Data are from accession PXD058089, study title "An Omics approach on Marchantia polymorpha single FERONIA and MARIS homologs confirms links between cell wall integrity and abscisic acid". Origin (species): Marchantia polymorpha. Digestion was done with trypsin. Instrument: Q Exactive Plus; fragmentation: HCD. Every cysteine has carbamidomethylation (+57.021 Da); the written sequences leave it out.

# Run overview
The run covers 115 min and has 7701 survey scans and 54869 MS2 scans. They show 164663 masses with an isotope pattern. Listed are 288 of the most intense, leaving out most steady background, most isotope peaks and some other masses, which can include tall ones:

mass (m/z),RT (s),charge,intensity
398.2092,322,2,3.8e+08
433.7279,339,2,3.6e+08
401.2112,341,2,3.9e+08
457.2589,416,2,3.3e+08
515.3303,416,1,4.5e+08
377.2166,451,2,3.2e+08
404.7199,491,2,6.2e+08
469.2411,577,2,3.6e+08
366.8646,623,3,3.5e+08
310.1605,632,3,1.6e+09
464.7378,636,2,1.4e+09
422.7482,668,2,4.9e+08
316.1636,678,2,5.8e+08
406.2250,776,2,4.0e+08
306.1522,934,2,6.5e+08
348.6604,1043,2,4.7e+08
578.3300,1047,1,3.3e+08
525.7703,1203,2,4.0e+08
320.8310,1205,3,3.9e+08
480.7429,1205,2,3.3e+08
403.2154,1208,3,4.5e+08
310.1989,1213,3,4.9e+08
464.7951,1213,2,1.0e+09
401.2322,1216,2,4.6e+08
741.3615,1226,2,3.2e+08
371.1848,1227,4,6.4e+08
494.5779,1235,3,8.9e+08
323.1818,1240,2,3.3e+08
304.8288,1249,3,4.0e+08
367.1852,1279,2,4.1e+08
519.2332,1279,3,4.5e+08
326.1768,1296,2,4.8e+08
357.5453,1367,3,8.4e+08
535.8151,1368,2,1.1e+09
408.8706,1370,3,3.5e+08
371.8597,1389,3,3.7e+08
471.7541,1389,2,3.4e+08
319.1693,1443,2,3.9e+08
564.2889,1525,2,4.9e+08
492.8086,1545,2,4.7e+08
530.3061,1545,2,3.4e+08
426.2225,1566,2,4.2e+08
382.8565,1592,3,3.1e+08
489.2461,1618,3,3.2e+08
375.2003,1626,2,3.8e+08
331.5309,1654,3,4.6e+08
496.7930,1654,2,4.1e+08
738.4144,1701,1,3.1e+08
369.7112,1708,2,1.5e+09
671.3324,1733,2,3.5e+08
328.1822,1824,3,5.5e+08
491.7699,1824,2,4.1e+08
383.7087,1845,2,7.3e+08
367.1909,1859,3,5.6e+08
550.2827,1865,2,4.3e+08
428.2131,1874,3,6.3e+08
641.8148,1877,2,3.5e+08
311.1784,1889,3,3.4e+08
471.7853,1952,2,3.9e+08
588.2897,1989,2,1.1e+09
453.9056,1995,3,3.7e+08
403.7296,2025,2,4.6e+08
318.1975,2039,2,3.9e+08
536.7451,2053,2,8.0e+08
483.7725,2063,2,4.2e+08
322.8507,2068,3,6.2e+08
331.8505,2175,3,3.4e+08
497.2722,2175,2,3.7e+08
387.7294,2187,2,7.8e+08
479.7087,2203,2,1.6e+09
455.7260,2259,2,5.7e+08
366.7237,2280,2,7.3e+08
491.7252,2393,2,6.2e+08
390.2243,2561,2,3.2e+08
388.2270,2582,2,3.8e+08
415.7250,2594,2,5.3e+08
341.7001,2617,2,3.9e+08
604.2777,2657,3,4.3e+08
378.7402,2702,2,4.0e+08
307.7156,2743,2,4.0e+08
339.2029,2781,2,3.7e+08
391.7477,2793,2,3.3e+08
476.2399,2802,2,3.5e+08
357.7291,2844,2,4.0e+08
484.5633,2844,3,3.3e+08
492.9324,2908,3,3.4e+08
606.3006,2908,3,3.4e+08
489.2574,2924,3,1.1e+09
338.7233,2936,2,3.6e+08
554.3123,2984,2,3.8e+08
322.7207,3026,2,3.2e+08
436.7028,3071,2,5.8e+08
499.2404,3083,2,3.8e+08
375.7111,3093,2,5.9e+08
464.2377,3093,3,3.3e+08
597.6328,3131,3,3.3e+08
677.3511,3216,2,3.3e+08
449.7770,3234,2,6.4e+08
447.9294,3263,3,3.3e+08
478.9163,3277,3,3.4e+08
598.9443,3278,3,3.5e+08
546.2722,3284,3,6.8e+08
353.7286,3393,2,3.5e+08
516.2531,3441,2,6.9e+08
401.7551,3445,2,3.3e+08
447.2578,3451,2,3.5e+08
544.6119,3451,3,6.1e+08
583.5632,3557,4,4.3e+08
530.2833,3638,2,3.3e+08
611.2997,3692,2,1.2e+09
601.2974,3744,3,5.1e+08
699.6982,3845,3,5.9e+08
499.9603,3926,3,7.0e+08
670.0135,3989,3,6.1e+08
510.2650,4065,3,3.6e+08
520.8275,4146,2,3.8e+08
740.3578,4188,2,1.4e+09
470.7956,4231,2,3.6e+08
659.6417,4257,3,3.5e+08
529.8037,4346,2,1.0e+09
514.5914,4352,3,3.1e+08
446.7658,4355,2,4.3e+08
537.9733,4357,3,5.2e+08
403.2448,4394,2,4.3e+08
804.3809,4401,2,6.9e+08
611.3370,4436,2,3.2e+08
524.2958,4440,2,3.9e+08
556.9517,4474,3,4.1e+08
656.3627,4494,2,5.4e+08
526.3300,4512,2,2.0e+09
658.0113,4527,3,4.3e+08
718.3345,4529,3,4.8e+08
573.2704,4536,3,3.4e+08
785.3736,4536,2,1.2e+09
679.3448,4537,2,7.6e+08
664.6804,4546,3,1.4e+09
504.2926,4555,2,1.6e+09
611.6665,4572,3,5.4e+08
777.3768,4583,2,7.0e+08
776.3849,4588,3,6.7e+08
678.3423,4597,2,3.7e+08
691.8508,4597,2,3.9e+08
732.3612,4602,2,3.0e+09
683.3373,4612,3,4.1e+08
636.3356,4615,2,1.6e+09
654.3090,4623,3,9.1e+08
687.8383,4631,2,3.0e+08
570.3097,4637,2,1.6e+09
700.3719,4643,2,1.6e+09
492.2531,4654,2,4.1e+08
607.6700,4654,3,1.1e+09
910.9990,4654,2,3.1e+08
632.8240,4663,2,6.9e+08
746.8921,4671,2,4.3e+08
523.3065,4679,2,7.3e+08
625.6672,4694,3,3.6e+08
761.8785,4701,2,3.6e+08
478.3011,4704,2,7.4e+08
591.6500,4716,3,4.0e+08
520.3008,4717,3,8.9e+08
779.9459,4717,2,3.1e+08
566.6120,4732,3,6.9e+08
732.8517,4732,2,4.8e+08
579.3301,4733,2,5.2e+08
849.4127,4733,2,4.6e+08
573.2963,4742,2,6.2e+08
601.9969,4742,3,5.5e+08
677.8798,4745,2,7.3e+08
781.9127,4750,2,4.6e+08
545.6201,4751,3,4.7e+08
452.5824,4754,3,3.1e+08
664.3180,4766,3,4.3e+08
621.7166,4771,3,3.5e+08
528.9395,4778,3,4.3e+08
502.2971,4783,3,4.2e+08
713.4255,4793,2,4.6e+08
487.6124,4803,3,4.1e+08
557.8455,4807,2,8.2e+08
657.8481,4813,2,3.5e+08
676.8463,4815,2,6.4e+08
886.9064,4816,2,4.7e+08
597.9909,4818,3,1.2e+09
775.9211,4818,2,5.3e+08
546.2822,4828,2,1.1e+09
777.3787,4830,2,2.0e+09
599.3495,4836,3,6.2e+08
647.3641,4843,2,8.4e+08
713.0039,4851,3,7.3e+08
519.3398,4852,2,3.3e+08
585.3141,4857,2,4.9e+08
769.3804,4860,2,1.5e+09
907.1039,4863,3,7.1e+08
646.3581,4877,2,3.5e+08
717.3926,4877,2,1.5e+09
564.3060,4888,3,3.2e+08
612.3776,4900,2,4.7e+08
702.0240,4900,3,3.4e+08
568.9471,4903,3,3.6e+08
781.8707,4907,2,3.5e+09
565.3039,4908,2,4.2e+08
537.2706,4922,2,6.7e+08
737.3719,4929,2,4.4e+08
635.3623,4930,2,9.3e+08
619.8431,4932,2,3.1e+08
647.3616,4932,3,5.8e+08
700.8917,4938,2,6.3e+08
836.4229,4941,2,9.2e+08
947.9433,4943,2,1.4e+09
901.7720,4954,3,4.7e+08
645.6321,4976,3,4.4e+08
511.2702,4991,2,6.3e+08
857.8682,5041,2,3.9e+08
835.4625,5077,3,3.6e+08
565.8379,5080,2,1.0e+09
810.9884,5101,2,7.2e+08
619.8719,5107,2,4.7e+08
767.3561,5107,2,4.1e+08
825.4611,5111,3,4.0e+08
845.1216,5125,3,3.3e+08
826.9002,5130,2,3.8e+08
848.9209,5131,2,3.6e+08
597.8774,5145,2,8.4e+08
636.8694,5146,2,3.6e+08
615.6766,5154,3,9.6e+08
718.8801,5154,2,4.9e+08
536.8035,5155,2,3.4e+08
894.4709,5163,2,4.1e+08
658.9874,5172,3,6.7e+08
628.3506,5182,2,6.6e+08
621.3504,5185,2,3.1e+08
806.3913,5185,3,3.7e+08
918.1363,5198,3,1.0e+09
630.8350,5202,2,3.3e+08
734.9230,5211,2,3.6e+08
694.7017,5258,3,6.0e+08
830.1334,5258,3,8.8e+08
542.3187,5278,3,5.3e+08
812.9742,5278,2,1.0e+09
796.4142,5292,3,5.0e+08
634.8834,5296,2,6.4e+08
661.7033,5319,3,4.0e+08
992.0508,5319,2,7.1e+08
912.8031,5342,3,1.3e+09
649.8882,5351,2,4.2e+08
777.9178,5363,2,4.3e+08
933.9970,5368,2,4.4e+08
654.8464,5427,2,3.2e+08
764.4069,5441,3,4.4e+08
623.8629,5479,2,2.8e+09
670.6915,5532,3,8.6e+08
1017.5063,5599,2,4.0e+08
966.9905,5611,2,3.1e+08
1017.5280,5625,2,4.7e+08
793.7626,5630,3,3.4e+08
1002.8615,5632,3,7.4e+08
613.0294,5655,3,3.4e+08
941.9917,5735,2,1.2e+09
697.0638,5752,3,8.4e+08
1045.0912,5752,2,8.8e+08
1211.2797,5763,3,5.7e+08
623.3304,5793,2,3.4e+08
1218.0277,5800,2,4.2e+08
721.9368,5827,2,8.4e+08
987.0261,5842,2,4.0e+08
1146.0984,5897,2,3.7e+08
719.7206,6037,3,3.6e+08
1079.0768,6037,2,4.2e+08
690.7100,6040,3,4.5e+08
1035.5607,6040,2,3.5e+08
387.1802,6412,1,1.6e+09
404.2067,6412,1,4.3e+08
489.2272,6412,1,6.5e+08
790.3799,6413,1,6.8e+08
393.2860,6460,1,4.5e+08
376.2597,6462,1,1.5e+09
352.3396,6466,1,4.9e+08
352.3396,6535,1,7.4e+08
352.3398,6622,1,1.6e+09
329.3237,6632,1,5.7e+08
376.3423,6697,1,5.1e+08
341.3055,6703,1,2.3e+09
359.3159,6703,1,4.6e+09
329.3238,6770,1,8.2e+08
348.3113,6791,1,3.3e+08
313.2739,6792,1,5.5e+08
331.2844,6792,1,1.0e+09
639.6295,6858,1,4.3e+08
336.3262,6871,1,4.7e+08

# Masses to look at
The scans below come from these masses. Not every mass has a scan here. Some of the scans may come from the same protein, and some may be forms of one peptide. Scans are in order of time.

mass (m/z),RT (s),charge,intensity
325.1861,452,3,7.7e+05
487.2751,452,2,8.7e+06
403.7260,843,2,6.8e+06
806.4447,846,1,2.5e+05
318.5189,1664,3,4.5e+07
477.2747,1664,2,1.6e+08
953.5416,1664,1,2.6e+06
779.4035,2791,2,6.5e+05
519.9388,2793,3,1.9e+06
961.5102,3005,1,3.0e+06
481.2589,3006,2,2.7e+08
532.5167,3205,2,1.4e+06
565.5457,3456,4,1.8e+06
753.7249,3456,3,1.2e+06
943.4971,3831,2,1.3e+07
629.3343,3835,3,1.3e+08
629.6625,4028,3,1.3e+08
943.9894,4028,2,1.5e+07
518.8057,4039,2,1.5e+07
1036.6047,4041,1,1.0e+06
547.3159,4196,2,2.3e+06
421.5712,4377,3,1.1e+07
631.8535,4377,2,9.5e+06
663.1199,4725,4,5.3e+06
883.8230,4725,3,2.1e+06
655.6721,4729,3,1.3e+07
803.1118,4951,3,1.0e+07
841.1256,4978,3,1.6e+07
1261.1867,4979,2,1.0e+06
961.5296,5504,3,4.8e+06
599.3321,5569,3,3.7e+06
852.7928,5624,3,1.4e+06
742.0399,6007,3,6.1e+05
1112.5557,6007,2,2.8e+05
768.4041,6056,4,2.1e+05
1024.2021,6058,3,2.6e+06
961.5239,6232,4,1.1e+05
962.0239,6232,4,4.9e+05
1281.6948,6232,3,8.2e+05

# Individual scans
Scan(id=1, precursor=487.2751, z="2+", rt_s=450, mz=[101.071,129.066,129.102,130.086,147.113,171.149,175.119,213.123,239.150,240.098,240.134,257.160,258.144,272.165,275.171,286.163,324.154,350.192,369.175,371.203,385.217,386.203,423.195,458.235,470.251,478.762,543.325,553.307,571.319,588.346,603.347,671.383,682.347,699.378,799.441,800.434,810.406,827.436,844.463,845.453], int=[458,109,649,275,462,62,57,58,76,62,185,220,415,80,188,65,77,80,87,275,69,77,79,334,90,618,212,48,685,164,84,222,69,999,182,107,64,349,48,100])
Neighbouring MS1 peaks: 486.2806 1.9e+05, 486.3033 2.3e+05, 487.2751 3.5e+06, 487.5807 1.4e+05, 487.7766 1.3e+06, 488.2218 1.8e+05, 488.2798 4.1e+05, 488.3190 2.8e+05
Peak identities: y1 +K at 147.113 | y2 +Q at 275.171 | y5 +SLQ at 603.347 | b3 +RVD at 371.203 | b4 +S at 458.235 | b5 +L at 571.319 | b5^2 at 286.163 | b6 +Q at 699.378 | b6^2 at 350.192 | b7 +Q at 827.436 | y1-H2O at 129.102 | y1-NH3 at 130.086 | y2-H2O at 257.160 | y2-NH3 at 258.144 | y3-H2O at 385.217 | y3-NH3 at 386.203 | b2-NH3 at 239.150 | b5-H2O at 553.307 | b6-NH3 at 682.347 | b7-NH3 at 810.406 | a5 at 543.325 | a6 at 671.383 | a7 at 799.441 | parent-NH3^2 at 478.762 | Imm-Q at 101.071
Call: RVDSLQQK
Certainty: 99%

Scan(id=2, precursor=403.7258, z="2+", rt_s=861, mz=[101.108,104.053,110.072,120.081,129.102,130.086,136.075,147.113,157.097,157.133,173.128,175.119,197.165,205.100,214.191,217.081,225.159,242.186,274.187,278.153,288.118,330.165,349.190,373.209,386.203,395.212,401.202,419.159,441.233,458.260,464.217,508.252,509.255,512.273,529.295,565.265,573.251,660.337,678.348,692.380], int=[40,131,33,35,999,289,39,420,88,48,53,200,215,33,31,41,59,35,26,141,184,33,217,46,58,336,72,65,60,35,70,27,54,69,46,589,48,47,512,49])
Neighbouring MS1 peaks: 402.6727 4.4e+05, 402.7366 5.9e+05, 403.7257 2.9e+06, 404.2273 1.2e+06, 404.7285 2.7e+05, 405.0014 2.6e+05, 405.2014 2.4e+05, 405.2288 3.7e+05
Peak identities: y1 +K at 147.113 | y2 +M at 278.153 | y3 +A at 349.190 | y4 +D at 464.217 | y5 +T at 565.265 | y6 +I at 678.348 | b2 +KI at 242.186 | b4 +TD at 458.260 | b5 +A at 529.295 | b6 +M at 660.337 | y1-H2O at 129.102 | y1-NH3 at 130.086 | b2-NH3 at 225.159 | b4-NH3 at 441.233 | b5-NH3 at 512.273 | a1 at 101.108 | a2 at 214.191 | parent-NH3^2 at 395.212 | internal-TD at 217.081 | internal-TDA at 288.118 | internal-ITD at 330.165 | internal-ITDA at 401.202 | internal-TDAM at 419.159 | Imm-M at 104.053
Call: KITDAMK
Certainty: 99%

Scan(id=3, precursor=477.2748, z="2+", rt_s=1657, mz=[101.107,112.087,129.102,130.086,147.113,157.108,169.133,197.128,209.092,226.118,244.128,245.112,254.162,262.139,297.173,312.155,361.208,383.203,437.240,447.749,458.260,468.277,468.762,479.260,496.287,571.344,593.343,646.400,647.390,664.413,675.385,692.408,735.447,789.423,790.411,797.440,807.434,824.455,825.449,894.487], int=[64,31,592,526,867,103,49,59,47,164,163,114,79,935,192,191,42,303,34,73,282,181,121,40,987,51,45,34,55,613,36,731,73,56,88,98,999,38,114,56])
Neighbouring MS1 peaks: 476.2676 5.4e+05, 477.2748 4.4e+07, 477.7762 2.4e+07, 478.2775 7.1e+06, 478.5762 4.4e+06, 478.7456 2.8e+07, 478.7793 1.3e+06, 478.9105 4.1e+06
Peak identities: y1 +K at 147.113 | y2 +D at 262.139 | y3 +V at 361.208 | y4 +P at 458.260 | y5 +I at 571.344 | y7 +PE at 797.440 | b2 +RP at 254.162 | b3 +E at 383.203 | b4 +I at 496.287 | b5 +P at 593.343 | b5^2 at 297.173 | b6 +V at 692.408 | b7 +D at 807.434 | y1-H2O at 129.102 | y1-NH3 at 130.086 | y2-H2O at 244.128 | y2-NH3 at 245.112 | b4-NH3 at 479.260 | b6-NH3 at 675.385 | b7-H2O at 789.423 | b7-NH3 at 790.411 | a6 at 664.413 | parent-NH3^2 at 468.762 | internal-PV-CO at 169.133 | internal-PV at 197.128 | internal-PVD at 312.155 | internal-PEIP at 437.240 | Imm-K at 101.107 | Imm-R-NH3 at 112.087
Call: RPEIPVDK
Certainty: 99%

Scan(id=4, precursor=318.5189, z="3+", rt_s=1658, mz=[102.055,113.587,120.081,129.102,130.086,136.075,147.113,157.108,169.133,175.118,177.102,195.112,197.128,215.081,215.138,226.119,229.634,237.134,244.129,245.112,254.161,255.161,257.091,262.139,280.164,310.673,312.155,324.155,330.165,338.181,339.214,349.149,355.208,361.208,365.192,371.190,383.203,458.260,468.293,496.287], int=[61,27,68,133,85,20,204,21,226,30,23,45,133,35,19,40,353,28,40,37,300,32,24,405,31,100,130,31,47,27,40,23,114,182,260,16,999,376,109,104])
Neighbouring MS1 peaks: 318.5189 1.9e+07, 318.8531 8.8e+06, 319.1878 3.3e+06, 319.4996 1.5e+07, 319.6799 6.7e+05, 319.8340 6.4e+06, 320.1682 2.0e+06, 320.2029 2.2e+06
Same neutral mass as scan 3, at another charge and at about the same time. Shared peaks include scan 3's b2, b3, b4, y1, y2, y3 and y4.
Peak identities: y1 +K at 147.113 | y2 +D at 262.139 | y3 +V at 361.208 | y4 +P at 458.260 | y4^2 at 229.634 | b2 +RP at 254.161 | b3 +E at 383.203 | b4 +I at 496.287 | y1-H2O at 129.102 | y1-NH3 at 130.086 | y2-H2O at 244.129 | y2-NH3 at 245.112 | b2-NH3 at 237.134 | b3-H2O at 365.192 | a3 at 355.208 | a4 at 468.293 | internal-PV-CO at 169.133 | internal-PV at 197.128 | internal-PVD at 312.155 | Imm-E at 102.055
Call: RPEIPVDK
Certainty: 99%

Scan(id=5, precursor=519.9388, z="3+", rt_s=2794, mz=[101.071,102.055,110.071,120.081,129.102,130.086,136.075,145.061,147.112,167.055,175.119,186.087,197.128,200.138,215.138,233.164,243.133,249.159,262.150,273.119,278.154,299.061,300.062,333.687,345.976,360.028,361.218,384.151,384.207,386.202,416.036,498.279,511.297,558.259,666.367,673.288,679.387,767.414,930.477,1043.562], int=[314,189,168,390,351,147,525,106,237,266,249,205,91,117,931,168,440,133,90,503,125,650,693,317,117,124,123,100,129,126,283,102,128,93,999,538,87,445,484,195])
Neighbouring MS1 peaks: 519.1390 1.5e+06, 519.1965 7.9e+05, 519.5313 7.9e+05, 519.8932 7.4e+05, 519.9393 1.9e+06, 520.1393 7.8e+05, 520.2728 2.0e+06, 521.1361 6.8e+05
Peak identities: y1 +R at 175.119 | y2 +S at 262.150 | y3 +V at 361.218 | y4 +H at 498.279 | y6 +PA at 666.367 | y6^2 at 333.687 | y7 +T at 767.414 | y7^2 at 384.207 | y8 +Y at 930.477 | y9 +L at 1043.562 | b2 +LE at 243.133 | a2 at 215.138 | internal-SG at 145.061 | internal-GQ at 186.087 | internal-SGQ at 273.119 | internal-SGQL at 386.202 | Imm-Q at 101.071 | Imm-E at 102.055 | Imm-H at 110.071 | Imm-Y at 136.075
Call: LESGQLYTPAHVSR
Certainty: 99%

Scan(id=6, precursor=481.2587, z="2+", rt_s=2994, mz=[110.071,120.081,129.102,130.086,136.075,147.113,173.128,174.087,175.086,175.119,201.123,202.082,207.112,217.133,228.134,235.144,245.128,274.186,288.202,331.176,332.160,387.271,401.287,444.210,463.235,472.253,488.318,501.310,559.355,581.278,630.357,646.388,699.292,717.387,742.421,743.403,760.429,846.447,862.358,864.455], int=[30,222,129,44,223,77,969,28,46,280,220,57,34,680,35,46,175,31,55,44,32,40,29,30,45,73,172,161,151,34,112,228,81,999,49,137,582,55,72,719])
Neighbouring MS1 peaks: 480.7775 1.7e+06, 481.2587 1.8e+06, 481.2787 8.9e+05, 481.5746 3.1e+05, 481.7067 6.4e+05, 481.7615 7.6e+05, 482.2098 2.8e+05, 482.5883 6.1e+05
Peak identities: y1 +R at 175.119 | y2 +V at 274.186 | y3 +L at 387.271 | y4 +N at 501.310 | y5 +E at 630.357 | y6 +S at 717.387 | y7 +F at 864.455 | b2 +PF at 245.128 | b3 +S at 332.160 | y7-H2O at 846.447 | a2 at 217.133 | parent-H2O^2 at 472.253 | internal-NL at 228.134 | internal-SENL at 444.210 | Imm-F at 120.081
Call: PFSENLVR
Certainty: 99%

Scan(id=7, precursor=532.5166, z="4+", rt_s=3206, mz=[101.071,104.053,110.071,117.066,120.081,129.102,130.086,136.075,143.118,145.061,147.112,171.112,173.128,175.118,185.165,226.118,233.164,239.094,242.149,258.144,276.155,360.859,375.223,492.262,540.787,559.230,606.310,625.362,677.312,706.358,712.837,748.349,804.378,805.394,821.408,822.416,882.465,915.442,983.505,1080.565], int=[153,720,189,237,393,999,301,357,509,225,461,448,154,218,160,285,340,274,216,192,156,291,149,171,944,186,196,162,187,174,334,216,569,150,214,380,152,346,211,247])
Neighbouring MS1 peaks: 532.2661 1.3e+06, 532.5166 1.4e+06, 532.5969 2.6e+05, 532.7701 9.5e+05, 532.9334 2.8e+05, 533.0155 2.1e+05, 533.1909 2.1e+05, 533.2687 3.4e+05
Peak identities: y1 +K at 147.112 | y2 +E at 276.155 | y3 +V at 375.223 | y5 +HL at 625.362 | y7 +QE at 882.465 | y8 +T at 983.505 | y8^2 at 492.262 | y9 +P at 1080.565 | y9^2 at 540.787 | y9^3 at 360.859 | y10^2 +M at 606.310 | b2 +GS at 145.061 | b9 at 915.442 | y1-H2O at 129.102 | y1-NH3 at 130.086 | y2-H2O at 258.144 | b3-H2O at 226.118 | a2 at 117.066 | Imm-Q at 101.071 | Imm-M at 104.053 | Imm-H at 110.071
Call: GSVIKEDADMPTQEHLVEK picked at isotope +1
Certainty: 99%

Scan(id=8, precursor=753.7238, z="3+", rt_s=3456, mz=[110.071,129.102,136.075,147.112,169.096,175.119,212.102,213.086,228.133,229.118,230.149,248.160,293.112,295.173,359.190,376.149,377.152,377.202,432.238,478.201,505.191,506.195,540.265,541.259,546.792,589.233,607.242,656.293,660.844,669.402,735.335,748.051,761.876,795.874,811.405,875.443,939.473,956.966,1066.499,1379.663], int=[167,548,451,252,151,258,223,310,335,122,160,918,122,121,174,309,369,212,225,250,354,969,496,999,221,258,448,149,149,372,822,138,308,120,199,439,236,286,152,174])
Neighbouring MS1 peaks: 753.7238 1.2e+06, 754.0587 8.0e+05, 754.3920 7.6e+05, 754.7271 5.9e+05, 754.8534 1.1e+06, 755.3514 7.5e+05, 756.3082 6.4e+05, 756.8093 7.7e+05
Peak identities: y1 +K at 147.112 | y2 +T at 248.160 | y8 at 939.473 | y12 at 1379.663 | b6 at 669.402 | b10^2 at 546.792 | b12^2 +EV at 660.844 | b14^2 +SD at 761.876 | b15^2 +V at 811.405 | b16^2 +Q at 875.443 | b17^2 +Y at 956.966 | y1-H2O at 129.102 | y2-H2O at 230.149 | b8-NH3^2 at 432.238 | parent-NH3^3 at 748.051 | Imm-Y at 136.075
Call: RDVAVKPNPDEVSDVQYVTK
Certainty: 99%

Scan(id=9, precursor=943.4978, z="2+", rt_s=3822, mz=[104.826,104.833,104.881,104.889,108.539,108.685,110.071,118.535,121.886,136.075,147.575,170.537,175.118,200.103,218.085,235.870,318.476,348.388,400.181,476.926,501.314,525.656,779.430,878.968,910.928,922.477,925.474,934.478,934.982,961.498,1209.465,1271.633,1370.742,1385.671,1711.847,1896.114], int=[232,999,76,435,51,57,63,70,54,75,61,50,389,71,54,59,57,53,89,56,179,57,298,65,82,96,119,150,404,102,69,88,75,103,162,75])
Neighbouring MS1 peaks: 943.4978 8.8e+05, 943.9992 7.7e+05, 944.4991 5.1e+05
Peak identities: y1 +R at 175.118 | y4 +NLV at 501.314 | y8 at 961.498 | y14^2 at 779.430 | b2 +AQ at 200.103 | b4 +EA at 400.181 | b9 at 925.474 | b13 at 1385.671 | b16 +NLV at 1711.847 | y11-NH3 at 1271.633 | y12-NH3 at 1370.742 | parent-H2O^2 at 934.478 | parent-NH3^2 at 934.982
Call: AQEAVVNGRPFSENLVR
Certainty: 90%

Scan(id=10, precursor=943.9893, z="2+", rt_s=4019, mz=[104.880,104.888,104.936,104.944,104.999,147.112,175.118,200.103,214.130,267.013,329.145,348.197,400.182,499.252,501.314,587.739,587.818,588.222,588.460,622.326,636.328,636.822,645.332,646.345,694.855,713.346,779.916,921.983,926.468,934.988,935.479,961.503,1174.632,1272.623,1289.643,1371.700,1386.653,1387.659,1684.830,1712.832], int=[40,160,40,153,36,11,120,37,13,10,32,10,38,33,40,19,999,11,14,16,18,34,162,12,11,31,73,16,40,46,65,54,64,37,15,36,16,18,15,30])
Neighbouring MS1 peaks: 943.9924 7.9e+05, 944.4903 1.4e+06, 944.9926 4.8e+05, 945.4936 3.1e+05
Relative to scan 9, this peptide measures about 0.98 Da heavier. The peaks in common include that scan's b2, b4, y1, y4 and y8. Moved by the same mass, divided by the ion's charge: scan 9's b9 to 926.468, b13 to 1386.653, y14^2 to 779.916.
Peak identities: y1 +R at 175.118 | y4 +NLV at 501.314 | y8 at 961.503 | y10 +GR at 1174.632 | y10^2 at 587.818 | y11 +N[Deamidated] at 1289.643 | y11^2 at 645.332 | y14^2 +AVV at 779.916 | b2 +AQ at 200.103 | b3 +E at 329.145 | b4 +A at 400.182 | b5 +V at 499.252 | b7 +VN[Deamidated] at 713.346 | b9 +GR at 926.468 | b13 at 1386.653 | y11-NH3 at 1272.623 | y11-H2O^2 at 636.328 | y11-NH3^2 at 636.822 | y12-NH3 at 1371.700 | parent-H2O^2 at 934.988 | parent-NH3^2 at 935.479 | internal-GR at 214.130 | b13+i at 1387.659
Call: AQEAVVN[Deamidated]GRPFSENLVR
Certainty: 99%

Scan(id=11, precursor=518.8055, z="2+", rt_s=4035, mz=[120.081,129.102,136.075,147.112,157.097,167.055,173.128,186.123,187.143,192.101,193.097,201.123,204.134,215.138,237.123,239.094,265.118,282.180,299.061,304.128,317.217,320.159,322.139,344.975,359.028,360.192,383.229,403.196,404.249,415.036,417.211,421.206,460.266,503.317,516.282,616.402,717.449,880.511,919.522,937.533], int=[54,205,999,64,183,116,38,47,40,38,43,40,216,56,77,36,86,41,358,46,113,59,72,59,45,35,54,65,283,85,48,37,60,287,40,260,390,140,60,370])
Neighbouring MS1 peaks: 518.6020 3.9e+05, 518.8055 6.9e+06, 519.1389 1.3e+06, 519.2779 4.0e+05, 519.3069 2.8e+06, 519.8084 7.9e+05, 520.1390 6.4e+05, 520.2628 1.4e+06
Peak identities: y1 +K at 147.112 | y2 +G at 204.134 | y3 +I at 317.217 | y4 +S at 404.249 | y5 +V at 503.317 | y6 +I at 616.402 | y7 +T at 717.449 | y8 +Y at 880.511 | y9 +G at 937.533 | b2 +VG at 157.097 | b3 +Y at 320.159 | b4 +T at 421.206 | y2-H2O at 186.123 | y9-H2O at 919.522 | y9-H2O^2 at 460.266 | b4-H2O at 403.196 | b5-H2O at 516.282 | a2 at 129.102 | internal-SI-CO at 173.128 | internal-TI-CO at 187.143 | internal-SI at 201.123 | internal-TI at 215.138 | internal-YT-CO at 237.123 | internal-YT at 265.118 | internal-GYT-H2O at 304.128 | internal-GYT at 322.139 | Imm-Y at 136.075
Call: VGYTIVSIGK
Certainty: 99%

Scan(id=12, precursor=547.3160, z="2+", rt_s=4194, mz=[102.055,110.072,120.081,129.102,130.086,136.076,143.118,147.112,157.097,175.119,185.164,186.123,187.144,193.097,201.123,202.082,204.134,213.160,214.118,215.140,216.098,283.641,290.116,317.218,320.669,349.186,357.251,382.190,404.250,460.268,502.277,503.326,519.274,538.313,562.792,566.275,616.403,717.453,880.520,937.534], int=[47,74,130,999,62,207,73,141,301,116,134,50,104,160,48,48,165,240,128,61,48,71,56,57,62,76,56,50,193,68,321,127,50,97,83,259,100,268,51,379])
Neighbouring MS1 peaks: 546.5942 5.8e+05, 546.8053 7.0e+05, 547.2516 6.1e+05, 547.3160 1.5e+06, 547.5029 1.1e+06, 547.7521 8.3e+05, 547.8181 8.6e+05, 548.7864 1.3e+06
Compared with scan 11, the neutral mass is about 57.02 Da heavier. The peaks in common include scan 11's y1, y2, y3, y4, y6, y7, y8 and y9. Shifted by that mass: scan 11's b2 to 214.118 (b3 here).
Peak identities: y1 +K at 147.112 | y2 +G at 204.134 | y3 +I at 317.218 | y4 +S at 404.250 | y6 +IV at 616.403 | y7 +T at 717.453 | y8 +Y at 880.520 | y9 +G at 937.534 | b2 +GV at 157.097 | b3 +G at 214.118 | y1-NH3 at 130.086 | y9-H2O^2 at 460.268 | a2 at 129.102 | a3 at 186.123 | parent-H2O^2 at 538.313 | internal-IV-CO at 185.164 | internal-TI-CO at 187.144 | internal-SI at 201.123 | internal-IV at 213.160 | internal-TI at 215.140 | Imm-Y at 136.076
Call: GVGYTIVSIGK
Certainty: 99%

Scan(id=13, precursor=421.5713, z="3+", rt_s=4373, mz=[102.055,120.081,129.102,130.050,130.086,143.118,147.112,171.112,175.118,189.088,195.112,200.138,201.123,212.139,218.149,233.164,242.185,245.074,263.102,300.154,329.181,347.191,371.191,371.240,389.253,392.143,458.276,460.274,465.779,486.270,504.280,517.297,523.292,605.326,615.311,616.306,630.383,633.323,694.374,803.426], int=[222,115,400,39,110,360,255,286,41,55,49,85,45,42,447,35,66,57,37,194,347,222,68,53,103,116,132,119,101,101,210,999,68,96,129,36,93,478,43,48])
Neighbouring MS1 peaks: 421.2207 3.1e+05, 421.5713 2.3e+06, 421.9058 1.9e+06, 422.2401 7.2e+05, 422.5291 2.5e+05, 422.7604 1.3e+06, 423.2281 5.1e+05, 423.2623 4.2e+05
Peak identities: y1 +K at 147.112 | y2 +A at 218.149 | y3 +E at 347.191 | y4 +I at 460.274 | y5 +G at 517.297 | y6 +L at 630.383 | b2 +KL at 242.185 | b3 +F at 389.253 | b4 +D at 504.280 | b5 +E at 633.323 | b7 +LG at 803.426 | y1-H2O at 129.102 | y1-NH3 at 130.086 | y2-H2O at 200.138 | y2-NH3 at 201.123 | y3-H2O at 329.181 | b3-H2O at 371.240 | b4-H2O at 486.270 | b5-H2O at 615.311 | a5 at 605.326 | internal-LG-CO at 143.118 | internal-LG at 171.112 | internal-DE at 245.074 | internal-FD at 263.102 | internal-ELG at 300.154 | internal-GIEA at 371.191 | internal-FDE at 392.143 | Imm-E at 102.055 | Imm-F at 120.081
Call: KLFDELGIEAK
Certainty: 99%

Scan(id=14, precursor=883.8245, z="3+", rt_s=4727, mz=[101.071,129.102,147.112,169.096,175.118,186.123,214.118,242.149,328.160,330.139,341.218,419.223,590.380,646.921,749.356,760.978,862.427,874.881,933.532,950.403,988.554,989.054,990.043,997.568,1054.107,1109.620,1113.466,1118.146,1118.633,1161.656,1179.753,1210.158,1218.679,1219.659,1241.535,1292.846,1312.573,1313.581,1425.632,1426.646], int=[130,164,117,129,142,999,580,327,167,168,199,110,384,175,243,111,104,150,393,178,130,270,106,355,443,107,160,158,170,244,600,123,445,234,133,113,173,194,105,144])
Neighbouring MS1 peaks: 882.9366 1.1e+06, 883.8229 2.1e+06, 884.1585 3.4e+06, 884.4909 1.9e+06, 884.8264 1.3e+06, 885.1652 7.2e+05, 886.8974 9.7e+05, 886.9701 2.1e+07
Peak identities: y1 +K at 147.112 | y10 at 1179.753 | y10^2 at 590.380 | y11 +I at 1292.846 | y11^2 at 646.921 | y13^2 +ID at 760.978 | y16^2 +TED at 933.532 | y17^2 +Q at 997.568 | y18^2 +L at 1054.107 | y19^2 +Q at 1118.146 | y20^2 +S at 1161.656 | y21^2 +N at 1218.679 | b2 +NV at 214.118 | b3 +N at 328.160 | y1-H2O at 129.102 | y17-H2O^2 at 988.554 | y17-NH3^2 at 989.054 | y19-NH3^2 at 1109.620 | y21-NH3^2 at 1210.158 | a2 at 186.123 | internal-QL at 242.149 | internal-NSQ at 330.139 | Imm-Q at 101.071
Call: NVNSQLQTEDIDIPLTQIRPVKK
Certainty: 90%

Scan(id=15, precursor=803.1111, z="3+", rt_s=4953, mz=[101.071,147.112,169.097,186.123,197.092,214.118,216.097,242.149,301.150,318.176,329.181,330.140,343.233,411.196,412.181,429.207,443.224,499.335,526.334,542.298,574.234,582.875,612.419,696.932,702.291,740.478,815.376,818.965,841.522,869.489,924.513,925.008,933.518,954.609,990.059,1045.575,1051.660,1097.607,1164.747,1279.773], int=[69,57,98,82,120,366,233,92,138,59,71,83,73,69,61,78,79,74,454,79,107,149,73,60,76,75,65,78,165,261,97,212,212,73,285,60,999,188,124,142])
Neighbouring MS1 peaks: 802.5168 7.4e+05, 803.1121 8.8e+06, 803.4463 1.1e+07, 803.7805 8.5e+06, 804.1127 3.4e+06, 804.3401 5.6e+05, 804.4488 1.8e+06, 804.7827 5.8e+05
Peak identities: y1 +K at 147.112 | y3 +PV at 343.233 | y4 +R at 499.335 | y5 +I at 612.419 | y6 +Q at 740.478 | y7 +T at 841.522 | y8 +L at 954.609 | y9 +P at 1051.660 | y9^2 at 526.334 | y10 +I at 1164.747 | y10^2 at 582.875 | y11 +D at 1279.773 | y12^2 +I at 696.932 | y14^2 +ED at 818.965 | y15^2 +T at 869.489 | y16^2 +Q at 933.518 | y17^2 +L at 990.059 | y19^2 +SQ at 1097.607 | b2 +VN at 214.118 | b3 +S at 301.150 | b4 +Q at 429.207 | y16-H2O^2 at 924.513 | y16-NH3^2 at 925.008 | y18-NH3^2 at 1045.575 | b2-NH3 at 197.092 | b4-H2O at 411.196 | b4-NH3 at 412.181 | a2 at 186.123 | internal-SQ at 216.097 | internal-QL at 242.149 | internal-SQL at 329.181 | internal-NSQ at 330.140 | internal-NSQL at 443.224 | Imm-Q at 101.071
Call: VNSQLQTEDIDIPLTQIRPVK
Certainty: 99%

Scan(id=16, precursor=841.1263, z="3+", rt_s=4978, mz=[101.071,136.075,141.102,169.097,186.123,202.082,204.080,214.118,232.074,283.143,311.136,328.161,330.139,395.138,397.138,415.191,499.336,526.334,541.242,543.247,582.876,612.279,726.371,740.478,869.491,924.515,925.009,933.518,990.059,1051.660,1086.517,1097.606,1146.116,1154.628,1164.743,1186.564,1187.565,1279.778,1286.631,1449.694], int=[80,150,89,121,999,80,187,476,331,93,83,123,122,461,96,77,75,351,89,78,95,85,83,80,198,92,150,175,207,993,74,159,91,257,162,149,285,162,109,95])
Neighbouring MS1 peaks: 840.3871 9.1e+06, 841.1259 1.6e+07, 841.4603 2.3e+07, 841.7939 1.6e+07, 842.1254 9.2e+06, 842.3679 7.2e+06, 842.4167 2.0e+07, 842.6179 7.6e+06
Against scan 15, the neutral mass is about 114.05 Da heavier. Recurring here: that scan's y9^2, y10, y10^2, y11, y15^2, y16^2, y17^2 and y19^2. Shifted by that mass: that scan's b2 to 328.161 (b3 here), b3 to 415.191 (b4 here), b4 to 543.247 (b5 here).
Peak identities: y4 at 499.336 | y6 +QI at 740.478 | y9 +PLT at 1051.660 | y9^2 at 526.334 | y10 +I at 1164.743 | y10^2 at 582.876 | y11 +D at 1279.778 | y15^2 at 869.491 | y16^2 +Q at 933.518 | y17^2 +L at 990.059 | y19^2 +SQ at 1097.606 | y20^2 +N at 1154.628 | b2 +NV at 214.118 | b3 +N at 328.161 | b4 +S at 415.191 | b5 +Q at 543.247 | y16-H2O^2 at 924.515 | y16-NH3^2 at 925.009 | y20-NH3^2 at 1146.116 | b3-NH3 at 311.136 | a2 at 186.123 | internal-NS at 202.082 | internal-NSQ at 330.139 | Imm-Q at 101.071
Call: NVNSQLQTEDIDIPLTQIRPVK
Certainty: 99%

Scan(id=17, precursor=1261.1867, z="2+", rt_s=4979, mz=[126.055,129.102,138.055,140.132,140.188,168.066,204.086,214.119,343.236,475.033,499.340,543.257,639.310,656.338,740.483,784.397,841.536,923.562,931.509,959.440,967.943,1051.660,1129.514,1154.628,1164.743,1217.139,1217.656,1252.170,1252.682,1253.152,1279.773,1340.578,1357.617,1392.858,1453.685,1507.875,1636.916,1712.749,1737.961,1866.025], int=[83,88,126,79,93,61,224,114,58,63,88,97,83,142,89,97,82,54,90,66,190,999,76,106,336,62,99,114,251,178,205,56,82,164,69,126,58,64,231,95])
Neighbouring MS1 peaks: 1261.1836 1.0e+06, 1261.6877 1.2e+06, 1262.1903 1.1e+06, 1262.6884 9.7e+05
Same neutral mass as scan 16, in a different charge state and at about the same time. Shared peaks include scan 16's b2, b5, y4, y6, y9, y10, y11 and y20^2.
Peak identities: y3 +PVK at 343.236 | y4 +R at 499.340 | y6 +QI at 740.483 | y7 +T at 841.536 | y9 +PL at 1051.660 | y10 +I at 1164.743 | y11 +D at 1279.773 | y12 +I at 1392.858 | y13 +D at 1507.875 | y14 +E at 1636.916 | y15 +T at 1737.961 | y16 +Q at 1866.025 | y20^2 at 1154.628 | b2 +NV at 214.119 | b5 +NSQ at 543.257 | b6 +L at 656.338 | b7 +Q at 784.397 | b10 +TED at 1129.514 | b12 +ID at 1357.617 | y1-H2O at 129.102 | b6-NH3 at 639.310 | b12-NH3 at 1340.578 | b13-NH3 at 1453.685 | parent-H2O^2 at 1252.170 | parent-NH3^2 at 1252.682
Call: NVNSQLQTEDIDIPLTQIRPVK
Certainty: 99%

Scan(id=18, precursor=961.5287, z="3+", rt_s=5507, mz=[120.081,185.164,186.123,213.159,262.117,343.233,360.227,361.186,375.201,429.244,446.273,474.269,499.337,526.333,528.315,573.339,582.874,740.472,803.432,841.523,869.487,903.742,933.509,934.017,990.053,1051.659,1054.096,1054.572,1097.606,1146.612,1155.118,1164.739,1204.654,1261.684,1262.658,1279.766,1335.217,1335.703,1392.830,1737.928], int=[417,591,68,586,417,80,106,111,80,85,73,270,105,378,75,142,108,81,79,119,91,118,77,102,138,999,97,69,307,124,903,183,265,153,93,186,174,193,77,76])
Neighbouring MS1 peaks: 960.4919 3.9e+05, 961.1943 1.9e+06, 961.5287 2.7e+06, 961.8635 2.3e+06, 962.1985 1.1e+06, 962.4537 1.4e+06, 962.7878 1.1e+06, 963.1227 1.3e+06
Peak identities: y3 +PVK at 343.233 | y4 +R at 499.337 | y6 +QI at 740.472 | y7 +T at 841.523 | y9 +PL at 1051.659 | y9^2 at 526.333 | y10 +I at 1164.739 | y10^2 at 582.874 | y11 +D at 1279.766 | y15^2 at 869.487 | y16^2 +Q at 933.509 | y17^2 +L at 990.053 | y18^2 +Q at 1054.096 | y19^2 +S at 1097.606 | y20^2 +N[Deamidated] at 1155.118 | y21^2 +V at 1204.654 | y22^2 +N at 1261.684 | y23^2 +F at 1335.217 | b2 +VL at 213.159 | b3 +F at 360.227 | b4 +N at 474.269 | b5 +V at 573.339 | y20-NH3^2 at 1146.612 | a2 at 185.164 | a4 at 446.273 | internal-FN at 262.117 | internal-FNV at 361.186 | internal-LFN at 375.201 | Imm-F at 120.081 | y16^2+i at 934.017
Call: VLFNVN[Deamidated]SQLQTEDIDIPLTQIRPVK picked at isotope +1
Certainty: 90%

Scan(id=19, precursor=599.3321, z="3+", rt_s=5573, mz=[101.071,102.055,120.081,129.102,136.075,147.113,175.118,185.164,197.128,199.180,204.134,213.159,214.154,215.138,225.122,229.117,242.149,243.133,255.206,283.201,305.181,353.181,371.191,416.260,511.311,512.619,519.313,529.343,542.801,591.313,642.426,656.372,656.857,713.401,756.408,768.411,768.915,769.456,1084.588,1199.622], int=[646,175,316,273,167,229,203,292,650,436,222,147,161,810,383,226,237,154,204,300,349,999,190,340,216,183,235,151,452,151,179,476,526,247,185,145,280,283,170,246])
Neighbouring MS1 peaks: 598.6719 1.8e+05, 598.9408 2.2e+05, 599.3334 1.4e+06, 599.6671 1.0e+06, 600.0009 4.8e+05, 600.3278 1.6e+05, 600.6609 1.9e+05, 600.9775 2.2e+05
Peak identities: y1 +K at 147.113 | y2 +G at 204.134 | y3 +T at 305.181 | y5 +TI at 519.313 | y6 +H at 656.372 | y7 +L at 769.456 | y10 +SDL at 1084.588 | y10^2 at 542.801 | y11 +D at 1199.622 | y12^2 +L at 656.857 | y13^2 +L at 713.401 | b2 +EL at 243.133 | b3 +Q at 371.191 | y1-H2O at 129.102 | y11-H2O^2 at 591.313 | y14-NH3^2 at 768.915 | b2-H2O at 225.122 | b3-H2O at 353.181 | a1 at 102.055 | a2 at 215.138 | internal-LQ-CO at 214.154 | internal-LD at 229.117 | internal-LQ at 242.149 | Imm-Q at 101.071
Call: ELQLLDSDLLHTITGK
Certainty: 99%

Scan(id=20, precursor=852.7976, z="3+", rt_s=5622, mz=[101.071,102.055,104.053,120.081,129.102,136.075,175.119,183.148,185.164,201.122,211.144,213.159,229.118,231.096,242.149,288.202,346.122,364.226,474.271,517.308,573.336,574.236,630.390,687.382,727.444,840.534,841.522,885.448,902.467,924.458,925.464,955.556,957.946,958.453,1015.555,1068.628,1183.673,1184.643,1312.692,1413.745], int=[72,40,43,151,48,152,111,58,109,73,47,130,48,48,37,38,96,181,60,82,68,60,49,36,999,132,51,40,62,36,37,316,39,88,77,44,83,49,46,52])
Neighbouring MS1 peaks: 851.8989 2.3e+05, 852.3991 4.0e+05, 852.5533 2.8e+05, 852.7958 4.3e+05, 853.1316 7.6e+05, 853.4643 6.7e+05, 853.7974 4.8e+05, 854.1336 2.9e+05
Peak identities: y1 +R at 175.119 | y2 +I at 288.202 | y4 +TQ at 517.308 | y5 +L at 630.390 | y6 +P at 727.444 | y6^2 at 364.226 | y7 +I at 840.534 | y8 +D at 955.556 | y9 +I at 1068.628 | y10 +D at 1183.673 | y11 +E at 1312.692 | y12 +T at 1413.745 | b2 +VL at 213.159 | b4 +FN at 474.271 | b5 +V at 573.336 | b6 +N at 687.382 | b8 +SQ at 902.467 | b9 +L at 1015.555 | b8-NH3 at 885.448 | a2 at 185.164 | internal-IP-CO at 183.148 | internal-DI-CO at 201.122 | internal-IP at 211.144 | internal-DI at 229.118 | internal-TE at 231.096 | internal-QL at 242.149 | internal-TED at 346.122 | Imm-Q at 101.071 | Imm-E at 102.055 | Imm-F at 120.081
Call: VLFNVNSQLQTEDIDIPLTQIR
Certainty: 99%

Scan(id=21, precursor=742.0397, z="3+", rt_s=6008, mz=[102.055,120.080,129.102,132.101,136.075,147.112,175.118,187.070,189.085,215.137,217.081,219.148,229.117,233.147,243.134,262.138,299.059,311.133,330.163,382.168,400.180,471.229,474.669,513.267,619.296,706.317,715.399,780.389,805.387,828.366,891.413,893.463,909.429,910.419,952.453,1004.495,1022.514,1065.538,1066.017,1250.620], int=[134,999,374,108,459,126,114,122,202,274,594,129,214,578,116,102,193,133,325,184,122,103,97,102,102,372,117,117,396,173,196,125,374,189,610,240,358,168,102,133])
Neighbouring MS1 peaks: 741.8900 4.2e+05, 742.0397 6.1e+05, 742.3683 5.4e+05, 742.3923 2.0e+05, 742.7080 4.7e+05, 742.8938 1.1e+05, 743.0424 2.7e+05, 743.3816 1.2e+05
Peak identities: y1 +K at 147.112 | y2 +D at 262.138 | y6 at 706.317 | y7 +V at 805.387 | y8 +F at 952.453 | y9 +L at 1065.538 | b4 at 400.180 | b5 +I at 513.267 | b8 +ADE at 828.366 | y1-H2O at 129.102 | b3-H2O at 311.133 | b4-H2O at 382.168 | a1 at 102.055 | Imm-F at 120.080
Call: EAQAIADELFALFVSEEVDK
Certainty: 99%

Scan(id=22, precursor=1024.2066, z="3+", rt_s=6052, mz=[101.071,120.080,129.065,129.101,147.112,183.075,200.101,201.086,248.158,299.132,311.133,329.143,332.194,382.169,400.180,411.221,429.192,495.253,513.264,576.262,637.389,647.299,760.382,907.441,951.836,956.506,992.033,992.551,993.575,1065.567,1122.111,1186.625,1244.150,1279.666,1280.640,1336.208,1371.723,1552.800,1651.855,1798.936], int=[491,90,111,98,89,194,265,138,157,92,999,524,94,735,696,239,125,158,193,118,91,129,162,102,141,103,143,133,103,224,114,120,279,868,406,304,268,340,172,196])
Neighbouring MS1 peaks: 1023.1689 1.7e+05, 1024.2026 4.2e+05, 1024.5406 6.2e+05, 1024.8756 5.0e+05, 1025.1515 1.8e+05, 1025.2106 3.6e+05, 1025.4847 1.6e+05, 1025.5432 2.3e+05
Against scan 21, this peptide measures about 846.50 Da heavier. Shared peaks include scan 21's b4, b5 and y1. Shifted by that mass: that scan's y6 to 1552.800 (y13 here), y7 to 1651.855 (y14 here), y8 to 1798.936 (y15 here).
Peak identities: y1 +K at 147.112 | y2 +T at 248.158 | y3 +Y at 411.221 | y5 +LL at 637.389 | y13 at 1552.800 | y14 +V at 1651.855 | y15 +F at 1798.936 | y16^2 +L at 956.506 | y17^2 +A at 992.033 | y18^2 +F at 1065.567 | y19^2 +L at 1122.111 | y20^2 +E at 1186.625 | y21^2 +D at 1244.150 | y22^2 +A at 1279.666 | y23^2 +I at 1336.208 | y24^2 +A at 1371.723 | b2 +EA at 201.086 | b3 +Q at 329.143 | b4 +A at 400.180 | b5 +I at 513.264 | y1-H2O at 129.101 | b2-H2O at 183.075 | b3-H2O at 311.133 | b4-H2O at 382.169 | b5-H2O at 495.253 | internal-AQ at 200.101 | internal-LFA at 332.194 | internal-IADE at 429.192 | Imm-Q at 101.071 | Imm-F at 120.080
Call: EAQAIADELFALFVSEEVDKVELLYTK
Certainty: 90%

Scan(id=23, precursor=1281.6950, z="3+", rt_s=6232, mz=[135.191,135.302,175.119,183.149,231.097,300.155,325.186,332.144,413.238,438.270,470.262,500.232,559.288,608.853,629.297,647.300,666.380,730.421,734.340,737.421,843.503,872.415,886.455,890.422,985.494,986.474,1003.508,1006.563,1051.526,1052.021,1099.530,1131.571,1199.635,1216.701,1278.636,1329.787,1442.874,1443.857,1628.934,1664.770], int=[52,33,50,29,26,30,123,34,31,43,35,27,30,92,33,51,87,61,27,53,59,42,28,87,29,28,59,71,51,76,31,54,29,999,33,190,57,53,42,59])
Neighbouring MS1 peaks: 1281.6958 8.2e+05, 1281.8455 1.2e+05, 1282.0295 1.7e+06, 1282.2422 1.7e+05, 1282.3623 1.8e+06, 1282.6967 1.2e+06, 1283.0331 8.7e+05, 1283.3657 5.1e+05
Peak identities: y1 +R at 175.119 | y6 at 730.421 | y7 +L at 843.503 | y8 +Y at 1006.563 | y10 +PL at 1216.701 | y10^2 at 608.853 | y11 +L at 1329.787 | y12 +L at 1442.874 | y14 +DA at 1628.934 | b2 +TE at 231.097 | b3 +T at 332.144 | b5 +PA at 500.232 | b6 +F at 647.300 | b7 +S at 734.340 | b9 +GV at 890.422 | b10 +L at 1003.508 | b11 +Q at 1131.571 | b12 +F at 1278.636 | b15 +EQE at 1664.770 | b6-H2O at 629.297 | b9-H2O at 872.415 | b10-H2O at 985.494 | internal-LDA at 300.155 | internal-PVQ at 325.186 | internal-ILDA at 413.238 | internal-PVQI at 438.270 | internal-QILD at 470.262 | internal-PAFSGV at 559.288 | internal-PVQILD at 666.380
Call: TETPAFSGVLQFEQEPVQILDALLPLYLNSQLLR
Certainty: 99%

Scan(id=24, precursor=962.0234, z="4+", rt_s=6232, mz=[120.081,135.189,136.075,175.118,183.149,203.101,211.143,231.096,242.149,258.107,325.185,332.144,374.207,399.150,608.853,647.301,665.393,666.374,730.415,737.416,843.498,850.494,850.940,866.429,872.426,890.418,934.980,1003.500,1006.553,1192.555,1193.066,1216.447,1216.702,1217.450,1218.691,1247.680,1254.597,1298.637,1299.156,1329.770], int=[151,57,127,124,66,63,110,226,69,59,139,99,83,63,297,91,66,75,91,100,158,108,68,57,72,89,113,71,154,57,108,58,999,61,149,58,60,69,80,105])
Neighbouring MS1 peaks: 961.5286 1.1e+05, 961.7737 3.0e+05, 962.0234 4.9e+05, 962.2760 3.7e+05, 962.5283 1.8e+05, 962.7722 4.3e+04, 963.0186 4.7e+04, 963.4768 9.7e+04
Peak identities: y1 +R at 175.118 | y6 at 730.415 | y7 +L at 843.498 | y8 +Y at 1006.553 | y10 +PL at 1216.702 | y10^2 at 608.853 | y11 +L at 1329.770 | y11^2 at 665.393 | y21^2 at 1218.691 | b2 +TE at 231.096 | b3 +T at 332.144 | b6 +PAF at 647.301 | b9 +SGV at 890.418 | b10 +L at 1003.500 | a2 at 203.101 | internal-LP-CO at 183.149 | internal-LP at 211.143 | internal-LQ at 242.149 | internal-EQ at 258.107 | internal-PVQ at 325.185 | internal-PLY at 374.207 | internal-PVQILD at 666.374 | Imm-F at 120.081 | Imm-Y at 136.075
Call: TETPAFSGVLQFEQEPVQILDALLPLYLNSQLLR picked at isotope +2
Certainty: 90%

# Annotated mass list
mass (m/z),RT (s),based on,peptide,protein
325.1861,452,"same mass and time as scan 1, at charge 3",RVDSLQQK,E3 UFM1-protein ligase 1 homolog (A0A176VJP9)
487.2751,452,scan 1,RVDSLQQK,E3 UFM1-protein ligase 1 homolog (A0A176VJP9)
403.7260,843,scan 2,KITDAMK,F-ATPase gamma subunit (A0AAF6BK76)
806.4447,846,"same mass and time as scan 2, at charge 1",KITDAMK,F-ATPase gamma subunit (A0AAF6BK76)
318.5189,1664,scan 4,RPEIPVDK,F-ATPase gamma subunit (A0AAF6BK76)
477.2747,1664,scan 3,RPEIPVDK,F-ATPase gamma subunit (A0AAF6BK76)
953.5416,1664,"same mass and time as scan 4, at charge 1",RPEIPVDK,F-ATPase gamma subunit (A0AAF6BK76)
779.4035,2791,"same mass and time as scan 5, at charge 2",LESGQLYTPAHVSR,E3 UFM1-protein ligase 1 homolog (A0A176VJP9)
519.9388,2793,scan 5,LESGQLYTPAHVSR,E3 UFM1-protein ligase 1 homolog (A0A176VJP9)
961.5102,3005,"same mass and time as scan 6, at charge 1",PFSENLVR,F-ATPase gamma subunit (A0AAF6BK76)
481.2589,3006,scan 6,PFSENLVR,F-ATPase gamma subunit (A0AAF6BK76)
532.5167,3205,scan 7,GSVIKEDADMPTQEHLVEK picked at isotope +1,E3 UFM1-protein ligase 1 homolog (A0A176VJP9)
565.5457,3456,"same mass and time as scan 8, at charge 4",RDVAVKPNPDEVSDVQYVTK,isopentenyl-diphosphate Delta-isomerase (A0A176VQY4)
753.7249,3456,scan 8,RDVAVKPNPDEVSDVQYVTK,isopentenyl-diphosphate Delta-isomerase (A0A176VQY4)
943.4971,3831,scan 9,AQEAVVNGRPFSENLVR,F-ATPase gamma subunit (A0AAF6BK76)
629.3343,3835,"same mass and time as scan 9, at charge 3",AQEAVVNGRPFSENLVR,F-ATPase gamma subunit (A0AAF6BK76)
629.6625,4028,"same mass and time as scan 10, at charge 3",AQEAVVN[Deamidated]GRPFSENLVR,F-ATPase gamma subunit (A0AAF6BK76)
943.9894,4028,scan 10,AQEAVVN[Deamidated]GRPFSENLVR,F-ATPase gamma subunit (A0AAF6BK76)
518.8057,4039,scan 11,VGYTIVSIGK,F-ATPase gamma subunit (A0AAF6BK76)
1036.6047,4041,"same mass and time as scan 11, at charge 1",VGYTIVSIGK,F-ATPase gamma subunit (A0AAF6BK76)
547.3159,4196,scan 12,GVGYTIVSIGK,F-ATPase gamma subunit (A0AAF6BK76)
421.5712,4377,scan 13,KLFDELGIEAK,isopentenyl-diphosphate Delta-isomerase (A0A176VQY4)
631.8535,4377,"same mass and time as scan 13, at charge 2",KLFDELGIEAK,isopentenyl-diphosphate Delta-isomerase (A0A176VQY4)
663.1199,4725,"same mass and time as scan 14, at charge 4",NVNSQLQTEDIDIPLTQIRPVKK,F-ATPase gamma subunit (A0AAF6BK76)
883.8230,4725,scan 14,NVNSQLQTEDIDIPLTQIRPVKK,F-ATPase gamma subunit (A0AAF6BK76)
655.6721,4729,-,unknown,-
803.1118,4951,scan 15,VNSQLQTEDIDIPLTQIRPVK,F-ATPase gamma subunit (A0AAF6BK76)
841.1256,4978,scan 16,NVNSQLQTEDIDIPLTQIRPVK,F-ATPase gamma subunit (A0AAF6BK76)
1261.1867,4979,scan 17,NVNSQLQTEDIDIPLTQIRPVK,F-ATPase gamma subunit (A0AAF6BK76)
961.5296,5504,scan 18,VLFNVN[Deamidated]SQLQTEDIDIPLTQIRPVK picked at isotope +1,F-ATPase gamma subunit (A0AAF6BK76)
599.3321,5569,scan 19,ELQLLDSDLLHTITGK,E3 UFM1-protein ligase 1 homolog (A0A176VJP9)
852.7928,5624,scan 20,VLFNVNSQLQTEDIDIPLTQIR,F-ATPase gamma subunit (A0AAF6BK76)
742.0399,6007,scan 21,EAQAIADELFALFVSEEVDK,F-ATPase gamma subunit (A0AAF6BK76)
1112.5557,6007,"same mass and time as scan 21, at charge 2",EAQAIADELFALFVSEEVDK,F-ATPase gamma subunit (A0AAF6BK76)
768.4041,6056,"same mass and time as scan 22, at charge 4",EAQAIADELFALFVSEEVDKVELLYTK,F-ATPase gamma subunit (A0AAF6BK76)
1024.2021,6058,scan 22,EAQAIADELFALFVSEEVDKVELLYTK,F-ATPase gamma subunit (A0AAF6BK76)
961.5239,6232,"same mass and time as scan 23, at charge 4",TETPAFSGVLQFEQEPVQILDALLPLYLNSQLLR,F-ATPase gamma subunit (A0AAF6BK76)
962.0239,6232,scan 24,TETPAFSGVLQFEQEPVQILDALLPLYLNSQLLR picked at isotope +2,F-ATPase gamma subunit (A0AAF6BK76)
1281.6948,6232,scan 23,TETPAFSGVLQFEQEPVQILDALLPLYLNSQLLR,F-ATPase gamma subunit (A0AAF6BK76)

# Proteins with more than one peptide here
- Scans 1, 5, 7 and 19: 4 peptides of E3 UFM1-protein ligase 1 homolog (AXG93_4012s1090, A0A176VJP9). These scans cover residues 38-53, 167-180, 498-516 and 574-581 of its 836 residues.
- Scans 2, 3, 4, 6, 9, 10, 11, 12, 14, 15, 16, 17, 18, 20, 21, 22, 23 and 24: 14 peptides of F-ATPase gamma subunit (Mp_5g19870, A0AAF6BK76). These scans cover residues 79-85, 95-137, 172-182, 191-198, 210-236 and 293-326 of its 384 residues.
- Scans 8 and 13: 2 peptides of isopentenyl-diphosphate Delta-isomerase (AXG93_745s1210, A0A176VQY4). These scans cover residues 221-231 and 267-286 of its 341 residues.